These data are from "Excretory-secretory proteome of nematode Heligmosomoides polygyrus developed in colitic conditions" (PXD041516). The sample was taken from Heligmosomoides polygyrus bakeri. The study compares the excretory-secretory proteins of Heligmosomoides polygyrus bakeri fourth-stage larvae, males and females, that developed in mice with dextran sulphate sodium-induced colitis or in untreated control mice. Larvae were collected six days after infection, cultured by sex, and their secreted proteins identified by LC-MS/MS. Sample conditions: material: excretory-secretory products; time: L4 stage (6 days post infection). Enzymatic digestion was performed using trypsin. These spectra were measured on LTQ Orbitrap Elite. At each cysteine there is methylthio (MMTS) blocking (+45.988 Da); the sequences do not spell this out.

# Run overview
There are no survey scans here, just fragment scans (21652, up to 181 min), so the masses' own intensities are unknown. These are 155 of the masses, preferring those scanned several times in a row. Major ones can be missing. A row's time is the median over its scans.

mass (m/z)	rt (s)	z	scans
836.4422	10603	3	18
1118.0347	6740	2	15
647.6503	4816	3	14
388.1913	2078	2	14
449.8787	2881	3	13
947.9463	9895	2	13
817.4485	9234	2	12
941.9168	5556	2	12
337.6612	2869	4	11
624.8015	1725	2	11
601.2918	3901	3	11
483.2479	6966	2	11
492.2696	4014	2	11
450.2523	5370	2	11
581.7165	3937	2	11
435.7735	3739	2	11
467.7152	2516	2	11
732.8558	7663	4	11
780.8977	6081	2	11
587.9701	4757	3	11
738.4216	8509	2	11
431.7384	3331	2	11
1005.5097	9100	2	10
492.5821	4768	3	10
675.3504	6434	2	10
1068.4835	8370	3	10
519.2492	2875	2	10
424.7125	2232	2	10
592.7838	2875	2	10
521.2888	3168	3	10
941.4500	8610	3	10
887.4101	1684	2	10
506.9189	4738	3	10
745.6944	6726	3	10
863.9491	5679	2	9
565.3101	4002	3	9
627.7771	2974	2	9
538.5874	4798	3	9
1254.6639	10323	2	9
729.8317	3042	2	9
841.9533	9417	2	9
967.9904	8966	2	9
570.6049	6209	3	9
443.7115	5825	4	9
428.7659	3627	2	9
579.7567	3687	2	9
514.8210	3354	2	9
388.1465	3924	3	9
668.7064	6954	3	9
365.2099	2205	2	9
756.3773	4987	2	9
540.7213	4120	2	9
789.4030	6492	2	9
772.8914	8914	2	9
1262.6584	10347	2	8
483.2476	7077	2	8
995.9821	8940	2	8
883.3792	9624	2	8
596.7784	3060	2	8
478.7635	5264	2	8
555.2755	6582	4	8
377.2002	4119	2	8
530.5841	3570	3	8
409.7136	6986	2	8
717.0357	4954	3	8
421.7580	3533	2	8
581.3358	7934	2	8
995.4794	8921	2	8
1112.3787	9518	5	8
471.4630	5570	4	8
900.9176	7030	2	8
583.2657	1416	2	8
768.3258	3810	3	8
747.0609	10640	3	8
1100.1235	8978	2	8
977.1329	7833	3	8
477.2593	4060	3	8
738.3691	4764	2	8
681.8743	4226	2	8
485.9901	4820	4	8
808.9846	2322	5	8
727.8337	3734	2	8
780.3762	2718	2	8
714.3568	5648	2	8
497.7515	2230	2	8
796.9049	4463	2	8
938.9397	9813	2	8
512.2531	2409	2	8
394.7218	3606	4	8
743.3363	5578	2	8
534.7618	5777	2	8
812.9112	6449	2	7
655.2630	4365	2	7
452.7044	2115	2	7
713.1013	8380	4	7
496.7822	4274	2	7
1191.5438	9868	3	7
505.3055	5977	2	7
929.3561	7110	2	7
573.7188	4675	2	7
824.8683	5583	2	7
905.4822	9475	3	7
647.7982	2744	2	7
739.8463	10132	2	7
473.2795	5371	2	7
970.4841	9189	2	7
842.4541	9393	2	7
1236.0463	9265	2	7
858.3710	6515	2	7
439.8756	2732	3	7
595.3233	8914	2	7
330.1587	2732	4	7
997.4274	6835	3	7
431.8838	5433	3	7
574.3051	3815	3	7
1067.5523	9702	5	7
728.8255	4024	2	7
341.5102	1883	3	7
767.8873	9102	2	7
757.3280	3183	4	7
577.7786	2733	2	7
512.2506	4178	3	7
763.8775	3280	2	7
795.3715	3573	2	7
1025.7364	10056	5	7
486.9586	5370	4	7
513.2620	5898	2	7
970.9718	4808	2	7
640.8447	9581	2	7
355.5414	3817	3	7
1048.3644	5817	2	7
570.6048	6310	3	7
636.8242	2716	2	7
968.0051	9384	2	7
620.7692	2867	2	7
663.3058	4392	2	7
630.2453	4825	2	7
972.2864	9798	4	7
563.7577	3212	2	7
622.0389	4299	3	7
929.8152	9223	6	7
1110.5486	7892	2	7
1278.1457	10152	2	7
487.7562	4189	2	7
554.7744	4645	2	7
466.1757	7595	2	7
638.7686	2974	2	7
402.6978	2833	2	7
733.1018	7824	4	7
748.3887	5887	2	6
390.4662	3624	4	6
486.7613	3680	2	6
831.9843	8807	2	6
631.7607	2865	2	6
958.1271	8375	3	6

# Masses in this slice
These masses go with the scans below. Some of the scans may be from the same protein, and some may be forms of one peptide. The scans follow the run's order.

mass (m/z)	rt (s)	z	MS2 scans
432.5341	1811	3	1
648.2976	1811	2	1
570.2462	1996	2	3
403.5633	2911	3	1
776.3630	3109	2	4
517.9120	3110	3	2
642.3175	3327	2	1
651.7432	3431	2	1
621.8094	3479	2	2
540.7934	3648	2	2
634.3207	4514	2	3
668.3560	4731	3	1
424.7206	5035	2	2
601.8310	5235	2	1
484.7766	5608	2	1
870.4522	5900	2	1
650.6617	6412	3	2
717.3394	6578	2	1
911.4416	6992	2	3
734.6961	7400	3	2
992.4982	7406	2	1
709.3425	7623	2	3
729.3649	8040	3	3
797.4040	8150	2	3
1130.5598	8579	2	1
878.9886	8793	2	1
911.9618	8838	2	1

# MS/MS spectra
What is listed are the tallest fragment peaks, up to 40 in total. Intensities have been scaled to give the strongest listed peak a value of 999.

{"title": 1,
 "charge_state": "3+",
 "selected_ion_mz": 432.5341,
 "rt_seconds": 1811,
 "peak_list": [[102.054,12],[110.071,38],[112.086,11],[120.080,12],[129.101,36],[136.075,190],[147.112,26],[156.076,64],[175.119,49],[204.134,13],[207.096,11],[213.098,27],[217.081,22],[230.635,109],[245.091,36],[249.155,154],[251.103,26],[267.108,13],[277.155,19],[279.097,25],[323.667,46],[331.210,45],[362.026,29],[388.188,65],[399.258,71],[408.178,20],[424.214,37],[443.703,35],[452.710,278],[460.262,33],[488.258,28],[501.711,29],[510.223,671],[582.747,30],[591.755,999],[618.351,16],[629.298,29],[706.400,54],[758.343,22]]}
What each peak is: y1 +R = 175.119 | y3 +ER = 460.262 | y3++ = 230.635 | y5++ +AD = 323.667 | y6++ +E = 388.188 | y7++ +E = 452.710 | y8++ +D = 510.223 | y9++ +Y = 591.755 | b2 +IY = 277.155 | y5-NH3 = 629.298 | y6-NH3 = 758.343 | y7-H2O++ = 443.703 | y8-NH3++ = 501.711 | y9-H2O++ = 582.747 | internal-YD-CO = 251.103 | internal-YD = 279.097 | imm. E = 102.054 | imm. R-NH3 = 112.086 | imm. Y = 136.075
Matches:
#1 IYDEEADERR (very strong)
Protein: Apyrase-3 (apy-3, G4WZX9)

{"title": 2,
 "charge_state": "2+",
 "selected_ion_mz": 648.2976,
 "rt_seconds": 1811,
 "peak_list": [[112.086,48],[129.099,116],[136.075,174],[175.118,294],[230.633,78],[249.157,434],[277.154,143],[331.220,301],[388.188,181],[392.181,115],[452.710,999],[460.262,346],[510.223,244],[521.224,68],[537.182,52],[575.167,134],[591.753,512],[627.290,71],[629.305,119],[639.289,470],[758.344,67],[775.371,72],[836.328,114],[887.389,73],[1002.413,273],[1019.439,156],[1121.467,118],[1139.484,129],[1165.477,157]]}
The same neutral mass as scan 1, at another charge and at about the same time. Recurring here: scan 1's b2, y1, y3, y6++, y7++, y8++ and y9++.
What each peak is: y1 +R = 175.118 | y2 +R = 331.220 | y3 +E = 460.262 | y6 +EAD = 775.371 | y6++ = 388.188 | y7++ +E = 452.710 | y8 +D = 1019.439 | y8++ = 510.223 | y9++ +Y = 591.753 | b2 +IY = 277.154 | b3 +D = 392.181 | b4 +E = 521.224 | b7 +EAD = 836.328 | b9 +ER = 1121.467 | y5-NH3 = 629.305 | y6-NH3 = 758.344 | y7-NH3 = 887.389 | y8-NH3 = 1002.413 | y9-NH3 = 1165.477 | a2 = 249.157 | p-H2O++ = 639.289 | internal-YDEE = 537.182 | imm. R-NH3 = 112.086 | imm. Y = 136.075
Matches:
#1 IYDEEADERR (very strong)
Protein: Apyrase-3 (apy-3, G4WZX9)

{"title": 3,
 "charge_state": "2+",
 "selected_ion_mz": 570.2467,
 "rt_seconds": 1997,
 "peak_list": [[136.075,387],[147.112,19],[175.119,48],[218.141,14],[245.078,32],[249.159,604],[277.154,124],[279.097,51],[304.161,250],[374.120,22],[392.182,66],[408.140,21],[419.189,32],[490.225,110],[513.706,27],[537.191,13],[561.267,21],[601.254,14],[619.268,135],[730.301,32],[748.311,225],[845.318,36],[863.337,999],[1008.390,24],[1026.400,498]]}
Compared with scan 1, the neutral mass is about 156.10 Da lighter. The peaks in common include that scan's b2 and y1. Shifted by that mass, divided by the ion's charge: scan 1's y3 to 304.161 (y2 here), y9++ to 513.706 (y8++ here).
What each peak is: y1 +R = 175.119 | y2 +E = 304.161 | y3 +D = 419.189 | y4 +A = 490.225 | y5 +E = 619.268 | y6 +E = 748.311 | y7 +D = 863.337 | y8 +Y = 1026.400 | y8++ = 513.706 | b2 +IY = 277.154 | b3 +D = 392.182 | y5-H2O = 601.254 | y6-H2O = 730.301 | y8-H2O = 1008.390 | a2 = 249.159 | internal-DE = 245.078 | internal-YD = 279.097 | internal-DEE = 374.120 | internal-YDE = 408.140 | imm. Y = 136.075
Matches:
#1 IYDEEADER (very strong)
Protein: Apyrase-3 (apy-3, G4WZX9)

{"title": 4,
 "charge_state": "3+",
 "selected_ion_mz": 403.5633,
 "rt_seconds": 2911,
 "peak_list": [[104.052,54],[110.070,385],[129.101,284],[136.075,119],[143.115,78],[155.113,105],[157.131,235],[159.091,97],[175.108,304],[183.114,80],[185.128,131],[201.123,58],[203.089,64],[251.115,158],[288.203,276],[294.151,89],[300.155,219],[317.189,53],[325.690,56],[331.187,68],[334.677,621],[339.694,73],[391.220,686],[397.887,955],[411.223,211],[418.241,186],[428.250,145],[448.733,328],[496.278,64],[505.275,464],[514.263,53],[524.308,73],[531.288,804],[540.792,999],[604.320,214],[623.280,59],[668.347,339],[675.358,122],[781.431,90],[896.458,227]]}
What each peak is: y2 +LR = 288.203 | y4 +NE = 531.288 | y5 +H = 668.347 | y5++ = 334.677 | y6 +L = 781.431 | y6++ = 391.220 | y7 +D = 896.458 | y7++ = 448.733 | y8++ +L = 505.275 | y9++ +A = 540.792 | b4 = 428.250 | y4-NH3 = 514.263 | b2-NH3 = 183.114 | b4-NH3 = 411.223 | b5-NH3 = 524.308 | b6-NH3++ = 331.187 | p-NH3+++ = 397.887 | internal-AL = 185.128 | internal-ALD = 300.155 | imm. H = 110.070
Matches:
#1 KALDLHNELR (very strong)
Protein: SCP domain-containing protein (A0A8L8K6Y5)

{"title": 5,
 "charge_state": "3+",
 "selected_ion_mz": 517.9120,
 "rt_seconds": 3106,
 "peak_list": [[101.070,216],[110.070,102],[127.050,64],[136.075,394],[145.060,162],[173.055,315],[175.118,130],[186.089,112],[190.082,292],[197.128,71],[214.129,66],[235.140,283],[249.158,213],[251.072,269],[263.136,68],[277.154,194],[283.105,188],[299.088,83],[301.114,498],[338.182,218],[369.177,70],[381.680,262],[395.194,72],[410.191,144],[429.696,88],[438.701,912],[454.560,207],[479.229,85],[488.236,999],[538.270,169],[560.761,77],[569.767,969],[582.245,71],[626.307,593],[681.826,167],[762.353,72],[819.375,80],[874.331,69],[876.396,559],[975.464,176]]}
What each peak is: y1 +R = 175.118 | y2 +Y = 338.182 | y6 = 762.353 | y6++ = 381.680 | y7 +G = 819.375 | y7++ = 410.191 | y8 +G = 876.396 | y8++ = 438.701 | y9 +V = 975.464 | y9++ = 488.236 | y10++ +Y = 569.767 | y11++ +L = 626.307 | b2 +DG = 173.055 | b3 +Q = 301.114 | y8-H2O++ = 429.696 | y9-H2O++ = 479.229 | y10-H2O++ = 560.761 | y12-NH3++ = 681.826 | b3-H2O = 283.105 | a2 = 145.060 | internal-GQ = 186.089 | internal-LY-CO = 249.158 | internal-LY = 277.154 | imm. Q = 101.070 | imm. H = 110.070 | imm. Y = 136.075
Matches:
#1 DGQLYVGGHGTEYR (very strong)
Protein: Apyrase-3 (apy-3, G4WZX9)

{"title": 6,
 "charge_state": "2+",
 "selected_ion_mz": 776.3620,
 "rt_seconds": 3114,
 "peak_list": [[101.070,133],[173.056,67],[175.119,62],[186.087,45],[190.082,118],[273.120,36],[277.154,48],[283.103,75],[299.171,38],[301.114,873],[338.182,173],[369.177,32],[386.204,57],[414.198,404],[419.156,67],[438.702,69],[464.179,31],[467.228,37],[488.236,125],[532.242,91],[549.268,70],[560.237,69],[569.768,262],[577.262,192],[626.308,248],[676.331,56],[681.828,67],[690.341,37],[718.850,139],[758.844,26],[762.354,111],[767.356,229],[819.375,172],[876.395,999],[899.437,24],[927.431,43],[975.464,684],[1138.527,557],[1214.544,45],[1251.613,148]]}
Same neutral mass as scan 5, at another charge and at about the same time. The peaks in common include scan 5's y6, y7, y8, y8++, y9, y9++, y10++ and y11++.
What each peak is: y1 +R = 175.119 | y2 +Y = 338.182 | y3 +E = 467.228 | y6 +HGT = 762.354 | y7 +G = 819.375 | y8 +G = 876.395 | y8++ = 438.702 | y9 +V = 975.464 | y9++ = 488.236 | y10 +Y = 1138.527 | y10++ = 569.768 | y11 +L = 1251.613 | y11++ = 626.308 | y12++ +Q = 690.341 | y13++ +G = 718.850 | b2 +DG = 173.056 | b3 +Q = 301.114 | b4 +L = 414.198 | b5 +Y = 577.262 | b6 +V = 676.331 | b9 +GGH = 927.431 | b12 +GTE = 1214.544 | y12-NH3++ = 681.828 | b3-H2O = 283.103 | b5-NH3 = 560.237 | a3 = 273.120 | a4 = 386.204 | a5 = 549.268 | a9 = 899.437 | p-H2O++ = 767.356 | internal-GQ = 186.087 | internal-LY = 277.154 | internal-GQL = 299.171 | imm. Q = 101.070
Matches:
#1 DGQLYVGGHGTEYR (very strong)
Protein: Apyrase-3 (apy-3, G4WZX9)

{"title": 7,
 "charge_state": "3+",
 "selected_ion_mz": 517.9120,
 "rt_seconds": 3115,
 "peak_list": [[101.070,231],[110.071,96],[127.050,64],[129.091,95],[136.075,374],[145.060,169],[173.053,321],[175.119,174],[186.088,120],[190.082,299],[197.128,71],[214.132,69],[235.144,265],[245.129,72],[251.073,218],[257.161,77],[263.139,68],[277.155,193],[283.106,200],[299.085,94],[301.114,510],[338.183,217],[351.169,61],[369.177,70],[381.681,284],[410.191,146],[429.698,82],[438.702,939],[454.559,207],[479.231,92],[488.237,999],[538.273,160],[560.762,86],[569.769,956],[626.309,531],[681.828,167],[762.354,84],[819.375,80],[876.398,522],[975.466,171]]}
Same precursor as scan 5 and at about the same time. Shared peaks include that scan's y7, y7++, y8, y8++, y9, y9++, y10++ and y11++.
What each peak is: y1 +R = 175.119 | y2 +Y = 338.183 | y6 = 762.354 | y6++ = 381.681 | y7 +G = 819.375 | y7++ = 410.191 | y8 +G = 876.398 | y8++ = 438.702 | y9 +V = 975.466 | y9++ = 488.237 | y10++ +Y = 569.769 | y11++ +L = 626.309 | b2 +DG = 173.053 | b3 +Q = 301.114 | y8-H2O++ = 429.698 | y9-H2O++ = 479.231 | y10-H2O++ = 560.762 | y12-NH3++ = 681.828 | b3-H2O = 283.106 | a2 = 145.060 | internal-GQ = 186.088 | internal-YV-CO = 235.144 | internal-YV = 263.139 | internal-LY = 277.155 | imm. Q = 101.070 | imm. H = 110.071 | imm. Y = 136.075
Matches:
#1 DGQLYVGGHGTEYR (very strong)
Protein: Apyrase-3 (apy-3, G4WZX9)

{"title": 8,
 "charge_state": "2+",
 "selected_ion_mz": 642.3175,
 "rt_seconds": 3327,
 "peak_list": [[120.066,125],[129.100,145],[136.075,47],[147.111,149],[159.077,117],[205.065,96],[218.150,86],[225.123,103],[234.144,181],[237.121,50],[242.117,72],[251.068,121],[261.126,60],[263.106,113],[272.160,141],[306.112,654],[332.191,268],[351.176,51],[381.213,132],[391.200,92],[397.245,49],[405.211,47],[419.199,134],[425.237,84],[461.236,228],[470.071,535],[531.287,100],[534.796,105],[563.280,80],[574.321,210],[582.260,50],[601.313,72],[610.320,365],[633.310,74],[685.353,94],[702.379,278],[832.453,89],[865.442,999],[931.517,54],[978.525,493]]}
What each peak is: y1 +K = 147.111 | y3 +GQ = 332.191 | y4 +E = 461.236 | y5 +I = 574.321 | y6 +Q = 702.379 | y7 +Y = 865.442 | y8 +I = 978.525 | y9++ +M(ox) = 563.280 | b2 +TG = 159.077 | b3 +M(ox) = 306.112 | b4 +I = 419.199 | b5 +Y = 582.260 | y6-NH3 = 685.353 | y9-CH4SO++ = 531.287 | a4 = 391.200 | p-CH4SO++ = 610.320 | p-H2O++ = 633.310 | internal-GM(ox) = 205.065 | internal-M(ox)I = 261.126 | internal-IYQ = 405.211 | imm. Y = 136.075
Matches:
#1 TGM(ox)IYQIEGQK (very strong)
Protein: Apyrase-3 (apy-3, G4WZX9)

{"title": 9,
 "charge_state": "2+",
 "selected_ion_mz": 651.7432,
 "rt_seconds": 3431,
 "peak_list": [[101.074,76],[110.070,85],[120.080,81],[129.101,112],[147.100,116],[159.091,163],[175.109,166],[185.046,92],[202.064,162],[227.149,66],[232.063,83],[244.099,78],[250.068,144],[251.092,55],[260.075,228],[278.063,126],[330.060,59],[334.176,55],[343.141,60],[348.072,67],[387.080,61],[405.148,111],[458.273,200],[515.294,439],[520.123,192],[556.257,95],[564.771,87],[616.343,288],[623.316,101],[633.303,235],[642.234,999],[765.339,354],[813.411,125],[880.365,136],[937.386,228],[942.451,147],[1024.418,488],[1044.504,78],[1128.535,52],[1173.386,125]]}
What each peak is: y4 = 458.273 | y5 +G = 515.294 | y6 +T = 616.343 | y7 +C = 765.339 | y8 +D = 880.365 | y9 +G = 937.386 | y10 +S = 1024.418 | b2 +QC = 278.063 | b3-NH3 = 348.072 | a2 = 250.068 | p-H2O++ = 642.234
Matches:
#1 QCSGDCTGPSVR at M+1 (very strong)
Protein: Uncharacterized protein (HPBE_LOCUS45, A0A3P7UCB9)

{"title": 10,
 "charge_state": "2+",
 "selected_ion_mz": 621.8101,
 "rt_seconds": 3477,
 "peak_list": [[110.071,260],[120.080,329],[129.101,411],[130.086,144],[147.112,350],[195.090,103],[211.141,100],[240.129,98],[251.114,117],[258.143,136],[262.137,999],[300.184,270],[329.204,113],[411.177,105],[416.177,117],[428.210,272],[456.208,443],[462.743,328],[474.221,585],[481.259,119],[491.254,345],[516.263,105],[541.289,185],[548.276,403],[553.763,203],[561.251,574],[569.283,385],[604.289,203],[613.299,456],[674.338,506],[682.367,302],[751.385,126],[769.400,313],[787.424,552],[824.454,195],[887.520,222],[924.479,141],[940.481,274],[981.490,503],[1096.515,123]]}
What each peak is: y1 +K = 147.112 | y2 +D = 262.137 | y4 +PD = 474.221 | y5 +S = 561.251 | y6 +L = 674.338 | y7 +L = 787.424 | y8 +H = 924.479 | y8++ = 462.743 | y9++ +G = 491.254 | y10++ +N = 548.276 | b5 = 569.283 | b6 +L = 682.367 | b7 +S = 769.400 | b10 +PDD = 1096.515 | y1-H2O = 129.101 | y1-NH3 = 130.086 | y4-H2O = 456.208 | b7-H2O = 751.385 | a5 = 541.289 | p-NH3++ = 613.299 | imm. H = 110.071 | imm. F = 120.080
Matches:
#1 FNGHLLSPDDK (weak)
#2 FNGHLISPDDK (weak)
The I/L forms fit the peaks equally well.
Protein: Apyrase-3 (apy-3, G4WZX9)

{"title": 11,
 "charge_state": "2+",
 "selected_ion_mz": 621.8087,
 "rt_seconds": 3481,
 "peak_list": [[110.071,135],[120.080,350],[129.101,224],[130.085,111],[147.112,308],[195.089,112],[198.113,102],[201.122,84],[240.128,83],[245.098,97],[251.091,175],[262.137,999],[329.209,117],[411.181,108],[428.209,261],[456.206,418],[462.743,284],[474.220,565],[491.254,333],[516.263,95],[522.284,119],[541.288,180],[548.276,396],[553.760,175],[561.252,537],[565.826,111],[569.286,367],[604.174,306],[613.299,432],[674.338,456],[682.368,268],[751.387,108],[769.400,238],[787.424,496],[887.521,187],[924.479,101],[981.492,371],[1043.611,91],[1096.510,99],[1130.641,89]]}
What each peak is: y1 +K = 147.112 | y2 +D = 262.137 | y4 +PD = 474.220 | y5 +S = 561.252 | y6 +L = 674.338 | y7 +L = 787.424 | y8 +H = 924.479 | y8++ = 462.743 | y9++ +G = 491.254 | y10++ +N = 548.276 | b5 = 569.286 | b6 +L = 682.368 | b7 +S = 769.400 | b10 +PDD = 1096.510 | y1-H2O = 129.101 | y1-NH3 = 130.085 | y4-H2O = 456.206 | b7-H2O = 751.387 | a5 = 541.288 | p-NH3++ = 613.299 | internal-GH = 195.089 | internal-LS = 201.122 | imm. H = 110.071 | imm. F = 120.080
Matches:
#1 FNGHLLSPDDK (weak)
#2 FNGHLISPDDK (weak)
The I/L forms fit the peaks equally well.
Protein: Apyrase-3 (apy-3, G4WZX9)

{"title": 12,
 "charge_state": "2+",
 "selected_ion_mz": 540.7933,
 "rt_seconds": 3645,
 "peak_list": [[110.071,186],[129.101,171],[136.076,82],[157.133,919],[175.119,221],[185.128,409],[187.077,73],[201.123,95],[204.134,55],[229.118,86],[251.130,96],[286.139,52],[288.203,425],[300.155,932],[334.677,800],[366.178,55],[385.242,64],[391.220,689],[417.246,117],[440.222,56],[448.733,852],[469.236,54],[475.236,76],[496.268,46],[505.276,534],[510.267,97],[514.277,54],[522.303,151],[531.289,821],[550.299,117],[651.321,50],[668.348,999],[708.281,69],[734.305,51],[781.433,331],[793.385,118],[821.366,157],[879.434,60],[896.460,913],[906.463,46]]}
Compared with scan 4, the neutral mass is about 128.10 Da lighter. Shared peaks include that scan's y4, y5, y5++, y6, y6++, y7, y7++ and y8++. Shifted by that mass: that scan's b4 to 300.155 (b3 here).
What each peak is: y1 +R = 175.119 | y2 +L = 288.203 | y3 +E = 417.246 | y4 +N = 531.289 | y5 +H = 668.348 | y5++ = 334.677 | y6 +L = 781.433 | y6++ = 391.220 | y7 +D = 896.460 | y7++ = 448.733 | y8++ +L = 505.276 | b2 +AL = 185.128 | b3 +D = 300.155 | b5 +LH = 550.299 | b7 +NE = 793.385 | b8 +L = 906.463 | y5-NH3 = 651.321 | y7-NH3 = 879.434 | y7-NH3++ = 440.222 | y8-H2O++ = 496.268 | a2 = 157.133 | a5 = 522.303 | internal-LD-CO = 201.123 | internal-LD = 229.118 | internal-DLH = 366.178 | imm. H = 110.071
Matches:
#1 ALDLHNELR (very strong)
Protein: SCP domain-containing protein (A0A8L8K6Y5)

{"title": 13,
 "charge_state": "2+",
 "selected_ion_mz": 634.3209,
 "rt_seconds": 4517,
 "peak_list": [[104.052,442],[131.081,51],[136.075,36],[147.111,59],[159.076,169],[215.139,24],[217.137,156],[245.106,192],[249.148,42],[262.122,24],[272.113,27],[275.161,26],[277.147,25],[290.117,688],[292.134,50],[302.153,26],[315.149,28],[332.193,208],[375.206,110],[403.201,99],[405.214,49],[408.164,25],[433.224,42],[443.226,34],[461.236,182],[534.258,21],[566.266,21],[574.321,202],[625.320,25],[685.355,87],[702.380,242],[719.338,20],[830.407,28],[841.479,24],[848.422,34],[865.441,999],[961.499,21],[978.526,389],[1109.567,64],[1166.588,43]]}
Relative to scan 8, this peptide measures about 15.99 Da lighter. Recurring here: that scan's b2, y1, y3, y4, y5, y6, y7 and y8. Shifted by that mass: scan 8's b3 to 290.117, b4 to 403.201, b5 to 566.266.
What each peak is: y1 +K = 147.111 | y3 +GQ = 332.193 | y4 +E = 461.236 | y5 +I = 574.321 | y6 +Q = 702.380 | y7 +Y = 865.441 | y7++ = 433.224 | y8 +I = 978.526 | y9 +M = 1109.567 | y10 +G = 1166.588 | b2 +TG = 159.076 | b3 +M = 290.117 | b4 +I = 403.201 | b5 +Y = 566.266 | y4-H2O = 443.226 | y6-NH3 = 685.355 | y7-NH3 = 848.422 | y8-NH3 = 961.499 | a2 = 131.081 | a3 = 262.122 | a4 = 375.206 | p-H2O++ = 625.320 | internal-GMI = 302.153 | internal-IYQ = 405.214 | internal-YQIE = 534.258 | imm. M = 104.052 | imm. Y = 136.075
Matches:
#1 TGMIYQIEGQK (very strong)
Protein: Apyrase-3 (apy-3, G4WZX9)

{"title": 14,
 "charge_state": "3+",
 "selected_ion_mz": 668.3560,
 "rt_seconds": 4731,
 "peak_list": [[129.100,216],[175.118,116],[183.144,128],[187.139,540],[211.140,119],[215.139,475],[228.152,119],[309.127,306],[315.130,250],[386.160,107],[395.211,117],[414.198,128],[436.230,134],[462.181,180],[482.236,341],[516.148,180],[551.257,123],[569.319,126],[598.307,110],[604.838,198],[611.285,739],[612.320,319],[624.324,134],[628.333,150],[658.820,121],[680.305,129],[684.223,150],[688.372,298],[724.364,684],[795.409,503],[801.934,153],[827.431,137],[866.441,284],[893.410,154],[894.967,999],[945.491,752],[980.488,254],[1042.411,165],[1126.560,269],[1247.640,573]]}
What each peak is: y1 +R = 175.118 | y4 +SGY = 482.236 | y5 +E = 611.285 | y6 +L = 724.364 | y7 +A = 795.409 | y8 +A = 866.441 | y9 +N = 980.488 | y12 +PAV = 1247.640 | y12++ = 624.324 | y13++ +K = 688.372 | y15++ +QV = 801.934 | y17++ +GE = 894.967 | y18++ +T = 945.491 | b2 +IT = 215.139 | b6 = 628.333 | b11++ = 569.319 | b12++ +A = 604.838 | internal-GEQ = 315.130 | internal-GEQV = 414.198
Matches:
#1 ITGEQVKPAVNAALESGYR (very strong)
Protein: Aldo_ket_red domain-containing protein (HPBE_LOCUS17382, A0A183G6P2)

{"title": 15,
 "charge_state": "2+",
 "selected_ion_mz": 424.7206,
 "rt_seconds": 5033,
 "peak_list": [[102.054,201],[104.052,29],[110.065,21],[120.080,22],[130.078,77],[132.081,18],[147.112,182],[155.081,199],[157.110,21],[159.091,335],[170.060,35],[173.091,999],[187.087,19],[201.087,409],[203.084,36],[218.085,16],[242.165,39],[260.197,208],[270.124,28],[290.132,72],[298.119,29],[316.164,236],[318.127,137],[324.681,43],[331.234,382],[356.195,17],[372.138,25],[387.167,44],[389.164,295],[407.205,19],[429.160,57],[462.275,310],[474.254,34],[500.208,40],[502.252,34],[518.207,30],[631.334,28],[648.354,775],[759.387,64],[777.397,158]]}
What each peak is: y1 +K = 147.112 | y2 +L = 260.197 | y3 +A = 331.234 | y4 +M = 462.275 | y5 +W = 648.354 | y5++ = 324.681 | y6 +E = 777.397 | b2 +AE = 201.087 | b3 +W = 387.167 | b4 +M = 518.207 | y5-NH3 = 631.334 | y5-NH3++ = 316.164 | y6-H2O = 759.387 | a2 = 173.091 | internal-MA = 203.084 | internal-WM-CO = 290.132 | internal-WM = 318.127 | internal-WMA = 389.164 | internal-WMAL = 502.252 | imm. E = 102.054 | imm. M = 104.052 | imm. W = 159.091
Matches:
#1 AEWMALK (very strong)
Protein: Apyrase-3 (apy-3, G4WZX9)

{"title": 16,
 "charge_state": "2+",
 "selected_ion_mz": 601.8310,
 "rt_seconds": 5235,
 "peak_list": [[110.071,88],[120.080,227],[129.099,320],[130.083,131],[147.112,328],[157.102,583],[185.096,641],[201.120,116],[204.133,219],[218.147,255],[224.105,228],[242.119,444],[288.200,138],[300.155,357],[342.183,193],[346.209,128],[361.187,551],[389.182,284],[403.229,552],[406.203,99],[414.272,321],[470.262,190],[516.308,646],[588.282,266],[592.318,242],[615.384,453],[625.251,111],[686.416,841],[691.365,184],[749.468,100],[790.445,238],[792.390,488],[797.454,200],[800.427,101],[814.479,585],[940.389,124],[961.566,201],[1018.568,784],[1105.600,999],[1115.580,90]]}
What each peak is: y1 +K = 147.112 | y2 +A = 218.147 | y4 +GA = 346.209 | y5 +G = 403.229 | y6 +L = 516.308 | y7 +V = 615.384 | y8 +A = 686.416 | y9 +Q = 814.479 | y11 +GF = 1018.568 | y12 +S = 1105.600 | b4 = 389.182 | b6 +QA = 588.282 | b8 +VL = 800.427 | y2-NH3 = 201.120 | y9-NH3 = 797.454 | b3-H2O = 224.105 | a4 = 361.187 | imm. F = 120.080
Matches:
#1 PSGFQAVLGGAAK (very strong)
Protein: Aldo_ket_red domain-containing protein (HPBE_LOCUS17382, A0A183G6P2)

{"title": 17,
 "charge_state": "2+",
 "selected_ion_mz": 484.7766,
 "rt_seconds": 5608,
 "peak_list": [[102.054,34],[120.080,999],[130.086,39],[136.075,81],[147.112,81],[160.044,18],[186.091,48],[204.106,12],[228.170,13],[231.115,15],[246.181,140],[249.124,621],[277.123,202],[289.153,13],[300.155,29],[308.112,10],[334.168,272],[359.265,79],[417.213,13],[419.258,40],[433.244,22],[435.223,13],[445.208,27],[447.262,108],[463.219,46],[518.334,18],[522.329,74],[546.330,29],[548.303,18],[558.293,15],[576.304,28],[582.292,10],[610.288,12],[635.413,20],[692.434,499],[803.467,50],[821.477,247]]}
What each peak is: y1 +K = 147.112 | y2 +V = 246.181 | y3 +I = 359.265 | y4 +Y = 522.329 | y5 +L = 635.413 | y6 +G = 692.434 | y7 +E = 821.477 | b5 = 610.288 | y1-NH3 = 130.086 | y2-H2O = 228.170 | y7-H2O = 803.467 | a2 = 249.124 | a5 = 582.292 | internal-EGL = 300.155 | internal-GLYI = 447.262 | internal-EGLY = 463.219 | imm. E = 102.054 | imm. F = 120.080 | imm. Y = 136.075
Matches:
#1 FEGLYIVK (very strong)
Protein: Apyrase-3 (apy-3, G4WZX9)

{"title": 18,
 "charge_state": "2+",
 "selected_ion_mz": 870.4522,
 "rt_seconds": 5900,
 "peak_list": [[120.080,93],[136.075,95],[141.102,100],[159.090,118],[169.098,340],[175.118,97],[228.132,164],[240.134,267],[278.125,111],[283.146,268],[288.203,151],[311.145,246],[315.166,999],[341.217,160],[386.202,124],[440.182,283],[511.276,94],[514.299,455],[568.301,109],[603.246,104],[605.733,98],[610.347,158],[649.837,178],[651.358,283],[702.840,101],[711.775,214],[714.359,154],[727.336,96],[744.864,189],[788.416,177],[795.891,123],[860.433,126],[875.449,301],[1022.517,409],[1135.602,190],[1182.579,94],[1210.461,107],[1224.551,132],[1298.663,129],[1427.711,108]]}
What each peak is: y4 = 315.166 | y5 +A = 386.202 | b2 +NL = 228.132 | b3 +I = 341.217 | b6-H2O = 610.347 | internal-PAA = 240.134
Matches:
#1 NLITSVASGAGSAGPAAPAAG (weak)
Protein: Large ribosomal subunit protein P1 (HPBE_LOCUS16805, A0A183G5C8), if the peptide is right

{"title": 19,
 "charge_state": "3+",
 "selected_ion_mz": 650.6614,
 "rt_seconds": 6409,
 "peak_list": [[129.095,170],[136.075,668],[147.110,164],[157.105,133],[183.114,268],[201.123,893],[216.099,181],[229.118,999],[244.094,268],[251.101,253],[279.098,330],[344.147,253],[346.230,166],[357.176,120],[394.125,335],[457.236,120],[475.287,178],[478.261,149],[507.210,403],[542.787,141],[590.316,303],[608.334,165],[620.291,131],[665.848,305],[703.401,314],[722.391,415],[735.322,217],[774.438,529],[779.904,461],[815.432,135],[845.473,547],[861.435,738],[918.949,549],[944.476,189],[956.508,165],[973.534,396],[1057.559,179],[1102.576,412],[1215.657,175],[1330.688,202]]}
What each peak is: y4 = 475.287 | y5 +D = 590.316 | y6 +L = 703.401 | y7 +A = 774.438 | y8 +A = 845.473 | y9 +Q = 973.534 | y10 +E = 1102.576 | y11 +L = 1215.657 | y11++ = 608.334 | y12 +D = 1330.688 | y12++ = 665.848 | y13++ +L = 722.391 | y14++ +D = 779.904 | y15++ +Y = 861.435 | y16++ +D = 918.949 | b2 +LD = 229.118 | b4 +YD = 507.210 | b5 +L = 620.291 | b6 +D = 735.322 | y9-NH3 = 956.508 | y9-H2O++ = 478.261 | y10-H2O++ = 542.787 | a2 = 201.123 | internal-DY-CO = 251.101 | internal-DY = 279.098 | internal-DLD = 344.147 | internal-DYD = 394.125 | imm. Y = 136.075
Matches:
#1 LDYDLDLEQAALDEAKK (very strong)
Protein: SCP domain-containing protein (A0A8L8K6Y5)
Further peaks fit a co-eluting peptide: NELESFAYSLK, 2+, precursor 650.82. Ions: b2 = 244.094 | b3 = 357.176 | y7 = 815.432 | y8 = 944.476 | y9 = 1057.559

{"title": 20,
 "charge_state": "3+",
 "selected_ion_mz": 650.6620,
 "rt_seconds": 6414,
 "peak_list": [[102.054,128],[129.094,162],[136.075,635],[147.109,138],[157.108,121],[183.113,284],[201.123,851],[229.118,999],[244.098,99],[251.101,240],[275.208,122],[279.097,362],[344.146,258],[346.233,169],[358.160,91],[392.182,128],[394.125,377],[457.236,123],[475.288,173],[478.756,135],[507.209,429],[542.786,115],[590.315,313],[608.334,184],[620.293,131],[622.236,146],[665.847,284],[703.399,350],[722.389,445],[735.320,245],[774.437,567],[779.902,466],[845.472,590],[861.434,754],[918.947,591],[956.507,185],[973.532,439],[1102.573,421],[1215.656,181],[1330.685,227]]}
Same precursor as scan 19 and at about the same time. The peaks in common include scan 19's y11, y11++, y12, y12++, y13++, y14++, y15++ and y16++.
What each peak is: y2 +KK = 275.208 | y4 +EA = 475.288 | y5 +D = 590.315 | y6 +L = 703.399 | y7 +A = 774.437 | y8 +A = 845.472 | y9 +Q = 973.532 | y10 +E = 1102.573 | y11 +L = 1215.656 | y11++ = 608.334 | y12 +D = 1330.685 | y12++ = 665.847 | y13++ +L = 722.389 | y14++ +D = 779.902 | y15++ +Y = 861.434 | y16++ +D = 918.947 | b2 +LD = 229.118 | b3 +Y = 392.182 | b4 +D = 507.209 | b5 +L = 620.293 | b6 +D = 735.320 | y9-NH3 = 956.507 | y9-NH3++ = 478.756 | y10-H2O++ = 542.786 | a2 = 201.123 | internal-DY-CO = 251.101 | internal-DY = 279.097 | internal-DLD = 344.146 | internal-DLE = 358.160 | internal-DYD = 394.125 | imm. E = 102.054 | imm. Y = 136.075
Matches:
#1 LDYDLDLEQAALDEAKK (very strong)
Protein: SCP domain-containing protein (A0A8L8K6Y5)

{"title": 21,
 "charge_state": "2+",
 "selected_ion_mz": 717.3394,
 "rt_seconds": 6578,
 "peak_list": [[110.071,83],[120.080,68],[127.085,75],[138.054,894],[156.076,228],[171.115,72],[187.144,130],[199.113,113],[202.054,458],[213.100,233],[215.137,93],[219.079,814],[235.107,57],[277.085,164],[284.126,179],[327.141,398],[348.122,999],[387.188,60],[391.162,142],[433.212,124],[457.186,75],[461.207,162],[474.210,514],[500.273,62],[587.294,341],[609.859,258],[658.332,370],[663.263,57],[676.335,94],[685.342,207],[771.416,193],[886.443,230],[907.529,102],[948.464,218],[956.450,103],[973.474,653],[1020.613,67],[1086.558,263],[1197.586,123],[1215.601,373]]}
What each peak is: y1 +H = 156.076 | y2 +G = 213.100 | y3 +N = 327.141 | y4 +F = 474.210 | y5 +L = 587.294 | y6 +A = 658.332 | y7 +L = 771.416 | y8 +D = 886.443 | y9 +S = 973.474 | y10 +L = 1086.558 | y11 +E = 1215.601 | b2 +AM(ox) = 219.079 | b3 +E = 348.122 | b4 +L = 461.207 | b6 +SD = 663.263 | y4-NH3 = 457.186 | y9-NH3 = 956.450 | y11-H2O = 1197.586 | b3-CH4SO = 284.126 | a4 = 433.212 | p-CH4SO++ = 685.342 | internal-M(ox)E = 277.085 | internal-SDLA = 387.188 | imm. H = 110.071 | imm. F = 120.080
Matches:
#1 AM(ox)ELSDLALFNGH (very strong)
Protein: Apyrase-3 (apy-3, G4WZX9)

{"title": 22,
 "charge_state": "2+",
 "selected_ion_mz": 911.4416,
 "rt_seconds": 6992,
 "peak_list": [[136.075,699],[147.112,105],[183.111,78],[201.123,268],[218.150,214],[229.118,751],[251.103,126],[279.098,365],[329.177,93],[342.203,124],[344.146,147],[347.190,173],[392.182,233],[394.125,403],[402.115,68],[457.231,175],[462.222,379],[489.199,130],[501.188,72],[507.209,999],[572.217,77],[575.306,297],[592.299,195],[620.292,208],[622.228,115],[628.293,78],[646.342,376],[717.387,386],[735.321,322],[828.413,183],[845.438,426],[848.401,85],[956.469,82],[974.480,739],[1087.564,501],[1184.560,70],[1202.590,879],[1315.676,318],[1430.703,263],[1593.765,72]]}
Against scan 19, the neutral mass is about 128.09 Da lighter. The peaks in common include that scan's b2, b4, b5 and b6. Shifted by that mass: that scan's y4 to 347.190 (y3 here), y5 to 462.222 (y4 here), y6 to 575.306 (y5 here), y7 to 646.342 (y6 here), y9 to 845.438 (y8 here).
What each peak is: y1 +K = 147.112 | y2 +A = 218.150 | y3 +E = 347.190 | y4 +D = 462.222 | y5 +L = 575.306 | y6 +A = 646.342 | y8 +QA = 845.438 | y9 +E = 974.480 | y10 +L = 1087.564 | y11 +D = 1202.590 | y12 +L = 1315.676 | y13 +D = 1430.703 | y14 +Y = 1593.765 | b2 +LD = 229.118 | b3 +Y = 392.182 | b4 +D = 507.209 | b5 +L = 620.292 | b6 +D = 735.321 | b7 +L = 848.401 | y8-NH3 = 828.413 | y9-H2O = 956.469 | b4-H2O = 489.199 | a2 = 201.123 | a5 = 592.299 | internal-DY-CO = 251.103 | internal-DY = 279.098 | internal-LDL = 342.203 | internal-DLD = 344.146 | internal-DYD = 394.125 | internal-DLDL = 457.231 | imm. Y = 136.075
Matches:
#1 LDYDLDLEQAALDEAK (very strong)
Protein: SCP domain-containing protein (A0A8L8K6Y5)

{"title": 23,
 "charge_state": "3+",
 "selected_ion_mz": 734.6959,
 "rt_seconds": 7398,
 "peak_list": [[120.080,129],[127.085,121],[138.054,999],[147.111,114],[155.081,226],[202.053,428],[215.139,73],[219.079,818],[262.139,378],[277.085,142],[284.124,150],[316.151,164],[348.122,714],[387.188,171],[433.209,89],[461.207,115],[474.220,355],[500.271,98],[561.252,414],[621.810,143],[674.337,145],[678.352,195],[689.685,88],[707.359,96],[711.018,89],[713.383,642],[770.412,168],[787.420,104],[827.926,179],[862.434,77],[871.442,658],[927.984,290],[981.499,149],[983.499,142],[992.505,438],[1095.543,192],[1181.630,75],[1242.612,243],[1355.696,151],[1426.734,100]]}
Relative to scan 21, this peptide measures about 768.40 Da heavier. Shared peaks include that scan's b2, b3 and b4. Moved by the same mass: that scan's y2 to 981.499 (y9 here), y3 to 1095.543 (y10 here), y4 to 1242.612 (y11 here), y5 to 1355.696 (y12 here), y6 to 1426.734 (y13 here).
What each peak is: y1 +K = 147.111 | y2 +D = 262.139 | y4 +PD = 474.220 | y5 +S = 561.252 | y6 +I = 674.337 | y7 +L = 787.420 | y9 +GH = 981.499 | y10 +N = 1095.543 | y11 +F = 1242.612 | y11++ = 621.810 | y12 +L = 1355.696 | y12++ = 678.352 | y13 +A = 1426.734 | y14++ +L = 770.412 | y15++ +D = 827.926 | y16++ +S = 871.442 | y17++ +L = 927.984 | y18++ +E = 992.505 | y19+++ +M(ox) = 711.018 | b2 +AM(ox) = 219.079 | b3 +E = 348.122 | b4 +L = 461.207 | y16-H2O++ = 862.434 | y18-H2O++ = 983.499 | b2-CH4SO = 155.081 | b3-CH4SO = 284.124 | a4 = 433.209 | internal-M(ox)E = 277.085 | internal-LSD = 316.151 | internal-SDLA = 387.188 | imm. F = 120.080
Matches:
#1 AM(ox)ELSDLALFNGHLISPDDK (very strong)
Protein: Apyrase-3 (apy-3, G4WZX9)

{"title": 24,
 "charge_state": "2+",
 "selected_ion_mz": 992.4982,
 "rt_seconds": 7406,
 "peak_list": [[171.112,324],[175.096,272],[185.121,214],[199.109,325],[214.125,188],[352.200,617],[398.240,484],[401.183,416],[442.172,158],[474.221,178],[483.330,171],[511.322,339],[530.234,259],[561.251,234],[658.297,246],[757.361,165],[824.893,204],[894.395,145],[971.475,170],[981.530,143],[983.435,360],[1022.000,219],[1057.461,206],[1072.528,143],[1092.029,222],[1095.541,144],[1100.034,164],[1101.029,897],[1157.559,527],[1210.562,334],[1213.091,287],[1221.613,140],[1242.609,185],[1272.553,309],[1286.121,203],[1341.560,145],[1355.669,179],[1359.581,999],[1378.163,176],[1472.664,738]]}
Relative to scan 23, the neutral mass is about 218.08 Da lighter. Recurring here: that scan's y4, y5, y10 and y11.
What each peak is: y4 = 474.221 | y5 +S = 561.251 | y10 = 1095.541 | y11 +F = 1242.609
Matches:
#1 ELSDLALFNGHLISPDDK (moderate)
Protein: Apyrase-3 (apy-3, G4WZX9), if the peptide is right

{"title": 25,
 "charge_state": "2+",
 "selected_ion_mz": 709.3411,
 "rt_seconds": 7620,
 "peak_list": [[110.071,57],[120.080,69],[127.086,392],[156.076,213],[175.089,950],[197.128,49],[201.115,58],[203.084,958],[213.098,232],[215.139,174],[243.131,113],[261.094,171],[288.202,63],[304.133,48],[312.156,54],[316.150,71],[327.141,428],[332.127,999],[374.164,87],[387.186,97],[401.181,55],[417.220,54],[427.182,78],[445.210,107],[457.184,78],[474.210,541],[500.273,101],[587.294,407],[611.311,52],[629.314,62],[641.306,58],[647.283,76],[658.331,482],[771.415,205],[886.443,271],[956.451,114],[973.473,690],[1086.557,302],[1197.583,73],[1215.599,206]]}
Relative to scan 21, this peptide measures about 16.00 Da lighter. The peaks in common include that scan's y4, y5, y6, y7, y8, y9, y10 and y11. Shifted by that mass: that scan's b2 to 203.084, b3 to 332.127, b4 to 445.210.
What each peak is: y1 +H = 156.076 | y2 +G = 213.098 | y3 +N = 327.141 | y4 +F = 474.210 | y5 +L = 587.294 | y6 +A = 658.331 | y7 +L = 771.415 | y8 +D = 886.443 | y9 +S = 973.473 | y10 +L = 1086.557 | y11 +E = 1215.599 | b2 +AM = 203.084 | b3 +E = 332.127 | b4 +L = 445.210 | y4-NH3 = 457.184 | y6-NH3 = 641.306 | y9-NH3 = 956.451 | y11-H2O = 1197.583 | a2 = 175.089 | a3 = 304.133 | a4 = 417.220 | internal-EL-CO = 215.139 | internal-EL = 243.131 | internal-LSD = 316.150 | internal-SDLA = 387.186 | imm. H = 110.071 | imm. F = 120.080
Matches:
#1 AMELSDLALFNGH (very strong)
Protein: Apyrase-3 (apy-3, G4WZX9)

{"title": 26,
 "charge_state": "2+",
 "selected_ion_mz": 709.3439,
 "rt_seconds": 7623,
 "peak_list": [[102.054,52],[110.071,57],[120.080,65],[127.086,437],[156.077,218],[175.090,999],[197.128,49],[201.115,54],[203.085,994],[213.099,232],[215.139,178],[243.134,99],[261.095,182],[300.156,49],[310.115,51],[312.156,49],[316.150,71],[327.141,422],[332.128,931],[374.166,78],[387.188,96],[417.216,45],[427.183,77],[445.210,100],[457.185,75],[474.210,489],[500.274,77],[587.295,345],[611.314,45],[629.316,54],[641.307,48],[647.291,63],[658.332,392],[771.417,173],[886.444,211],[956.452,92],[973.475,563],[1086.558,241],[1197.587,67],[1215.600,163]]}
The same precursor as scan 25 and at about the same time. The peaks in common include that scan's y4, y5, y6, y7, y8, y9, y10 and y11.
What each peak is: y1 +H = 156.077 | y2 +G = 213.099 | y3 +N = 327.141 | y4 +F = 474.210 | y5 +L = 587.295 | y6 +A = 658.332 | y7 +L = 771.417 | y8 +D = 886.444 | y9 +S = 973.475 | y10 +L = 1086.558 | y11 +E = 1215.600 | b2 +AM = 203.085 | b3 +E = 332.128 | b4 +L = 445.210 | y3-NH3 = 310.115 | y4-NH3 = 457.185 | y6-NH3 = 641.307 | y9-NH3 = 956.452 | y11-H2O = 1197.587 | a2 = 175.090 | a4 = 417.216 | internal-EL-CO = 215.139 | internal-EL = 243.134 | internal-DLA = 300.156 | internal-LSD = 316.150 | internal-SDLA = 387.188 | imm. E = 102.054 | imm. H = 110.071 | imm. F = 120.080
Matches:
#1 AMELSDLALFNGH (very strong)
Protein: Apyrase-3 (apy-3, G4WZX9)

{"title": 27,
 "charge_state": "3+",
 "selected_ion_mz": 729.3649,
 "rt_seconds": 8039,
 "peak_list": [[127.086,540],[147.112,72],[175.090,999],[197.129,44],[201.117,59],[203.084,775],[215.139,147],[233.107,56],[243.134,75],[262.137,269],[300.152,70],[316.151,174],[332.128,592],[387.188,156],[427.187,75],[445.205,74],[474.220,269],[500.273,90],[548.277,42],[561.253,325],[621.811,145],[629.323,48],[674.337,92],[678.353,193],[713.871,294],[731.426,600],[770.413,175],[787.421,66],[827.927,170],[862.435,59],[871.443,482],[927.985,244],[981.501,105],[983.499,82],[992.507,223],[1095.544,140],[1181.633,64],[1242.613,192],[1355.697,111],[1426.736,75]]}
Relative to scan 23, the neutral mass is about 15.99 Da lighter. Shared peaks include that scan's y12, y12++, y13, y14++, y15++, y16++, y17++ and y18++. Shifted by that mass: that scan's b2 to 203.084, b3 to 332.128.
What each peak is: y1 +K = 147.112 | y2 +D = 262.137 | y4 +PD = 474.220 | y5 +S = 561.253 | y6 +I = 674.337 | y7 +L = 787.421 | y9 +GH = 981.501 | y10 +N = 1095.544 | y10++ = 548.277 | y11 +F = 1242.613 | y11++ = 621.811 | y12 +L = 1355.697 | y12++ = 678.353 | y13 +A = 1426.736 | y13++ = 713.871 | y14++ +L = 770.413 | y15++ +D = 827.927 | y16++ +S = 871.443 | y17++ +L = 927.985 | y18++ +E = 992.507 | b2 +AM = 203.084 | b3 +E = 332.128 | y16-H2O++ = 862.435 | y18-H2O++ = 983.499 | a2 = 175.090 | internal-EL-CO = 215.139 | internal-EL = 243.134 | internal-LSD = 316.151 | internal-SDLA = 387.188
Matches:
#1 AMELSDLALFNGHLISPDDK (very strong)
Protein: Apyrase-3 (apy-3, G4WZX9)

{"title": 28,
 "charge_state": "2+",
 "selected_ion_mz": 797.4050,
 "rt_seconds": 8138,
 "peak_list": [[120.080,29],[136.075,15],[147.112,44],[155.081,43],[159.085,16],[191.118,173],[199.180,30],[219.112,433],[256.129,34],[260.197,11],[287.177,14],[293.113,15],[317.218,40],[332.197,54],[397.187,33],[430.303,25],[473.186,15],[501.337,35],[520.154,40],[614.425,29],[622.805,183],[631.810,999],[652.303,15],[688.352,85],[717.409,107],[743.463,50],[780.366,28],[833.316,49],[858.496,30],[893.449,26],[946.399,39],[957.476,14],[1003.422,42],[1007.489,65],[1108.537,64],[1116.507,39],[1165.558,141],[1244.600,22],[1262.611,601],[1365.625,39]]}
What each peak is: y1 +K = 147.112 | y2 +I = 260.197 | y3 +G = 317.218 | y4 +L = 430.303 | y5 +A = 501.337 | y6 +L = 614.425 | y7 +E = 743.463 | y8 +D = 858.496 | y9 +C = 1007.489 | y10 +T = 1108.537 | y11 +G = 1165.558 | y12 +P = 1262.611 | y12++ = 631.810 | y13++ +I = 688.352 | b2 +AF = 219.112 | b3 +I = 332.197 | y12-H2O = 1244.600 | y12-H2O++ = 622.805 | a2 = 191.118 | internal-PG = 155.081 | internal-PGT = 256.129 | internal-PGTCD = 520.154 | imm. F = 120.080
Matches:
#1 AFIPGTCDELALGIK (very strong)
Protein: Apyrase-3 (apy-3, G4WZX9)

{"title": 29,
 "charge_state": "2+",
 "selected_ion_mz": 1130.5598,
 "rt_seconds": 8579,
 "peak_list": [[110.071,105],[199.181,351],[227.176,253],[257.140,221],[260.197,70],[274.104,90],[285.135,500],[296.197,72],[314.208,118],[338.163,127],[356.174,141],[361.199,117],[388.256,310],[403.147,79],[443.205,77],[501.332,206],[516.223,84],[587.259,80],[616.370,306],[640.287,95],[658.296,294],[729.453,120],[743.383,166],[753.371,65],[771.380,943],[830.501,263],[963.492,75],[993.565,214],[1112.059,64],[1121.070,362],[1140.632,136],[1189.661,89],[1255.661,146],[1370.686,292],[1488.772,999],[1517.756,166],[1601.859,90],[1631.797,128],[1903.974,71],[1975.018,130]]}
What each peak is: y2 +LK = 260.197 | y4 +GA = 388.256 | y6 +DI = 616.370 | y7 +I = 729.453 | y8 +T = 830.501 | y9 +Y = 993.565 | y10 +F = 1140.632 | y11 +D = 1255.661 | y12 +D = 1370.686 | y13 +F = 1517.756 | y14 +N = 1631.797 | b2 +II = 227.176 | b3 +S = 314.208 | b3-H2O = 296.197 | a2 = 199.181 | internal-SAD = 274.104 | internal-SADE = 403.147
Matches:
#1 IISADENFDDFYTIDIGALK (very strong)
Protein: Apyrase-3 (apy-3, G4WZX9)

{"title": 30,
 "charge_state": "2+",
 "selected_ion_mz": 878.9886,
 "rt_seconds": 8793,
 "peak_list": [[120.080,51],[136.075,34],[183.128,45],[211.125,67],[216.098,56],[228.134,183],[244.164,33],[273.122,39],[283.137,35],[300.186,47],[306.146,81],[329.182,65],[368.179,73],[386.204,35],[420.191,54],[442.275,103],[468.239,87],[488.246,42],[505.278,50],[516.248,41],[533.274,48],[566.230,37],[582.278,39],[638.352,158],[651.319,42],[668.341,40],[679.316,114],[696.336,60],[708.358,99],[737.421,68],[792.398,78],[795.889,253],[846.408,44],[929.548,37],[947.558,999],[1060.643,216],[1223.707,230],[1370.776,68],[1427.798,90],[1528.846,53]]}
What each peak is: y6 = 638.352 | y7 +V = 737.421 | y9 +PL = 947.558 | y10 +I = 1060.643 | y11 +Y = 1223.707 | y12 +F = 1370.776 | y13 +G = 1427.798 | y14 +T = 1528.846 | b2 +LN = 228.134 | b3 +T = 329.182 | b4 +G = 386.204 | b5 +F = 533.274 | b6 +Y = 696.336 | y9-H2O = 929.548 | b5-NH3 = 516.248 | b6-NH3 = 679.316 | b7-NH3 = 792.398 | a5 = 505.278 | a6 = 668.341 | internal-NT = 216.098 | internal-NTG = 273.122 | internal-TGF = 306.146 | internal-NTGF = 420.191 | imm. F = 120.080 | imm. Y = 136.075
Matches:
#1 LNTGFYIPLVGLGTYK at M+1 (very strong)
Protein: Aldo_ket_red domain-containing protein (HPBE_LOCUS17382, A0A183G6P2)

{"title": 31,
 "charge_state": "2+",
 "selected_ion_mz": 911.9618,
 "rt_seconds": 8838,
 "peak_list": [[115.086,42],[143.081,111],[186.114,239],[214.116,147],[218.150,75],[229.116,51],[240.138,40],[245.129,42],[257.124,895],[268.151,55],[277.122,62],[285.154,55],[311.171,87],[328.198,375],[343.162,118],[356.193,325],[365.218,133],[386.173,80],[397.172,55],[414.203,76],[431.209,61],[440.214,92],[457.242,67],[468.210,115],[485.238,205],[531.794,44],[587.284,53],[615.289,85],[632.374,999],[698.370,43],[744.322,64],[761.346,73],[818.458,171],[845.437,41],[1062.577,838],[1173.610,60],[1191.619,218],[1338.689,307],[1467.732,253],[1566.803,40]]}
What each peak is: y2 +AK = 218.150 | y3 +F = 365.218 | y6 +PGL = 632.374 | y7 +W = 818.458 | y9 +PF = 1062.577 | y9++ = 531.794 | y10 +E = 1191.619 | y11 +F = 1338.689 | y12 +E = 1467.732 | y13 +V = 1566.803 | b2 +AA = 143.081 | b3 +N = 257.124 | b4 +V = 356.193 | b5 +E = 485.238 | b7 +FE = 761.346 | y10-H2O = 1173.610 | b5-NH3 = 468.210 | b7-NH3 = 744.322 | a2 = 115.086 | a4 = 328.198 | a5 = 457.242 | internal-NV = 214.116 | internal-PF = 245.129 | internal-ANV = 285.154 | internal-NVE = 343.162 | internal-PFW = 431.209 | internal-PFWPGL = 698.370
Matches:
#1 AANVEFEPFWPGLFAK (very strong)
Protein: Large ribosomal subunit protein P1 (HPBE_LOCUS16805, A0A183G5C8)

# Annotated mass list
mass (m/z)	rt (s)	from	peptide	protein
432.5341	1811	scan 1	IYDEEADERR	apy-3
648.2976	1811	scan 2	IYDEEADERR	apy-3
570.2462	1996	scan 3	IYDEEADER	apy-3
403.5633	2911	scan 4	KALDLHNELR	SCP domain-containing protein (A0A8L8K6Y5)
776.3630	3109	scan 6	DGQLYVGGHGTEYR	apy-3
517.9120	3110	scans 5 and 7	DGQLYVGGHGTEYR	apy-3
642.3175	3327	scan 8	TGM(ox)IYQIEGQK	apy-3
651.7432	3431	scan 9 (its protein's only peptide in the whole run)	QCSGDCTGPSVR at M+1	Uncharacterized protein (A0A3P7UCB9) (rests on one peptide)
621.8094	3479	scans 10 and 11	FNGHLLSPDDK (I or L uncertain)	apy-3
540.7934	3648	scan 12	ALDLHNELR	SCP domain-containing protein (A0A8L8K6Y5)
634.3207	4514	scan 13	TGMIYQIEGQK	apy-3
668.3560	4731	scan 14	ITGEQVKPAVNAALESGYR	Aldo_ket_red domain-containing protein (A0A183G6P2)
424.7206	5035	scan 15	AEWMALK	apy-3
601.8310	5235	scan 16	PSGFQAVLGGAAK	Aldo_ket_red domain-containing protein (A0A183G6P2)
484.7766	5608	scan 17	FEGLYIVK	apy-3
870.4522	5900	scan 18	NLITSVASGAGSAGPAAPAAG (uncertain)	Large ribosomal subunit protein P1 (A0A183G5C8), if the peptide is right
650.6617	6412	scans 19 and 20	LDYDLDLEQAALDEAKK	SCP domain-containing protein (A0A8L8K6Y5)
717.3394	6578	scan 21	AM(ox)ELSDLALFNGH	apy-3
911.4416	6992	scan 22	LDYDLDLEQAALDEAK	SCP domain-containing protein (A0A8L8K6Y5)
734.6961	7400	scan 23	AM(ox)ELSDLALFNGHLISPDDK	apy-3
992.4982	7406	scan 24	ELSDLALFNGHLISPDDK (uncertain)	apy-3, if the peptide is right
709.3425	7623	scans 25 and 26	AMELSDLALFNGH	apy-3
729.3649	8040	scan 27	AMELSDLALFNGHLISPDDK	apy-3
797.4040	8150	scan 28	AFIPGTCDELALGIK	apy-3
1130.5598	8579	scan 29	IISADENFDDFYTIDIGALK	apy-3
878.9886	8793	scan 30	LNTGFYIPLVGLGTYK at M+1	Aldo_ket_red domain-containing protein (A0A183G6P2)
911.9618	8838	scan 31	AANVEFEPFWPGLFAK	Large ribosomal subunit protein P1 (A0A183G5C8)

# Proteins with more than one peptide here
- Scans 1, 2, 3, 5, 6, 7, 8, 10, 11, 13, 15, 17, 21, 23, 25, 26, 27, 28 and 29: 11 peptides of Apyrase-3 (apy-3, G4WZX9). These scans cover residues 102-132, 152-172, 244-253, 258-277, 287-301 and 335-342 of its 343 residues. Scan 24 may belong here too.
- Scans 4, 12, 19, 20 and 22: 4 peptides of SCP domain-containing protein (A0A8L8K6Y5). These scans cover residues 151-160 and 185-201 of its 249 residues.
- Scans 14, 16 and 30: 3 peptides of Aldo_ket_red domain-containing protein (HPBE_LOCUS17382, A0A183G6P2). These scans cover residues 2-49 of its 84 residues.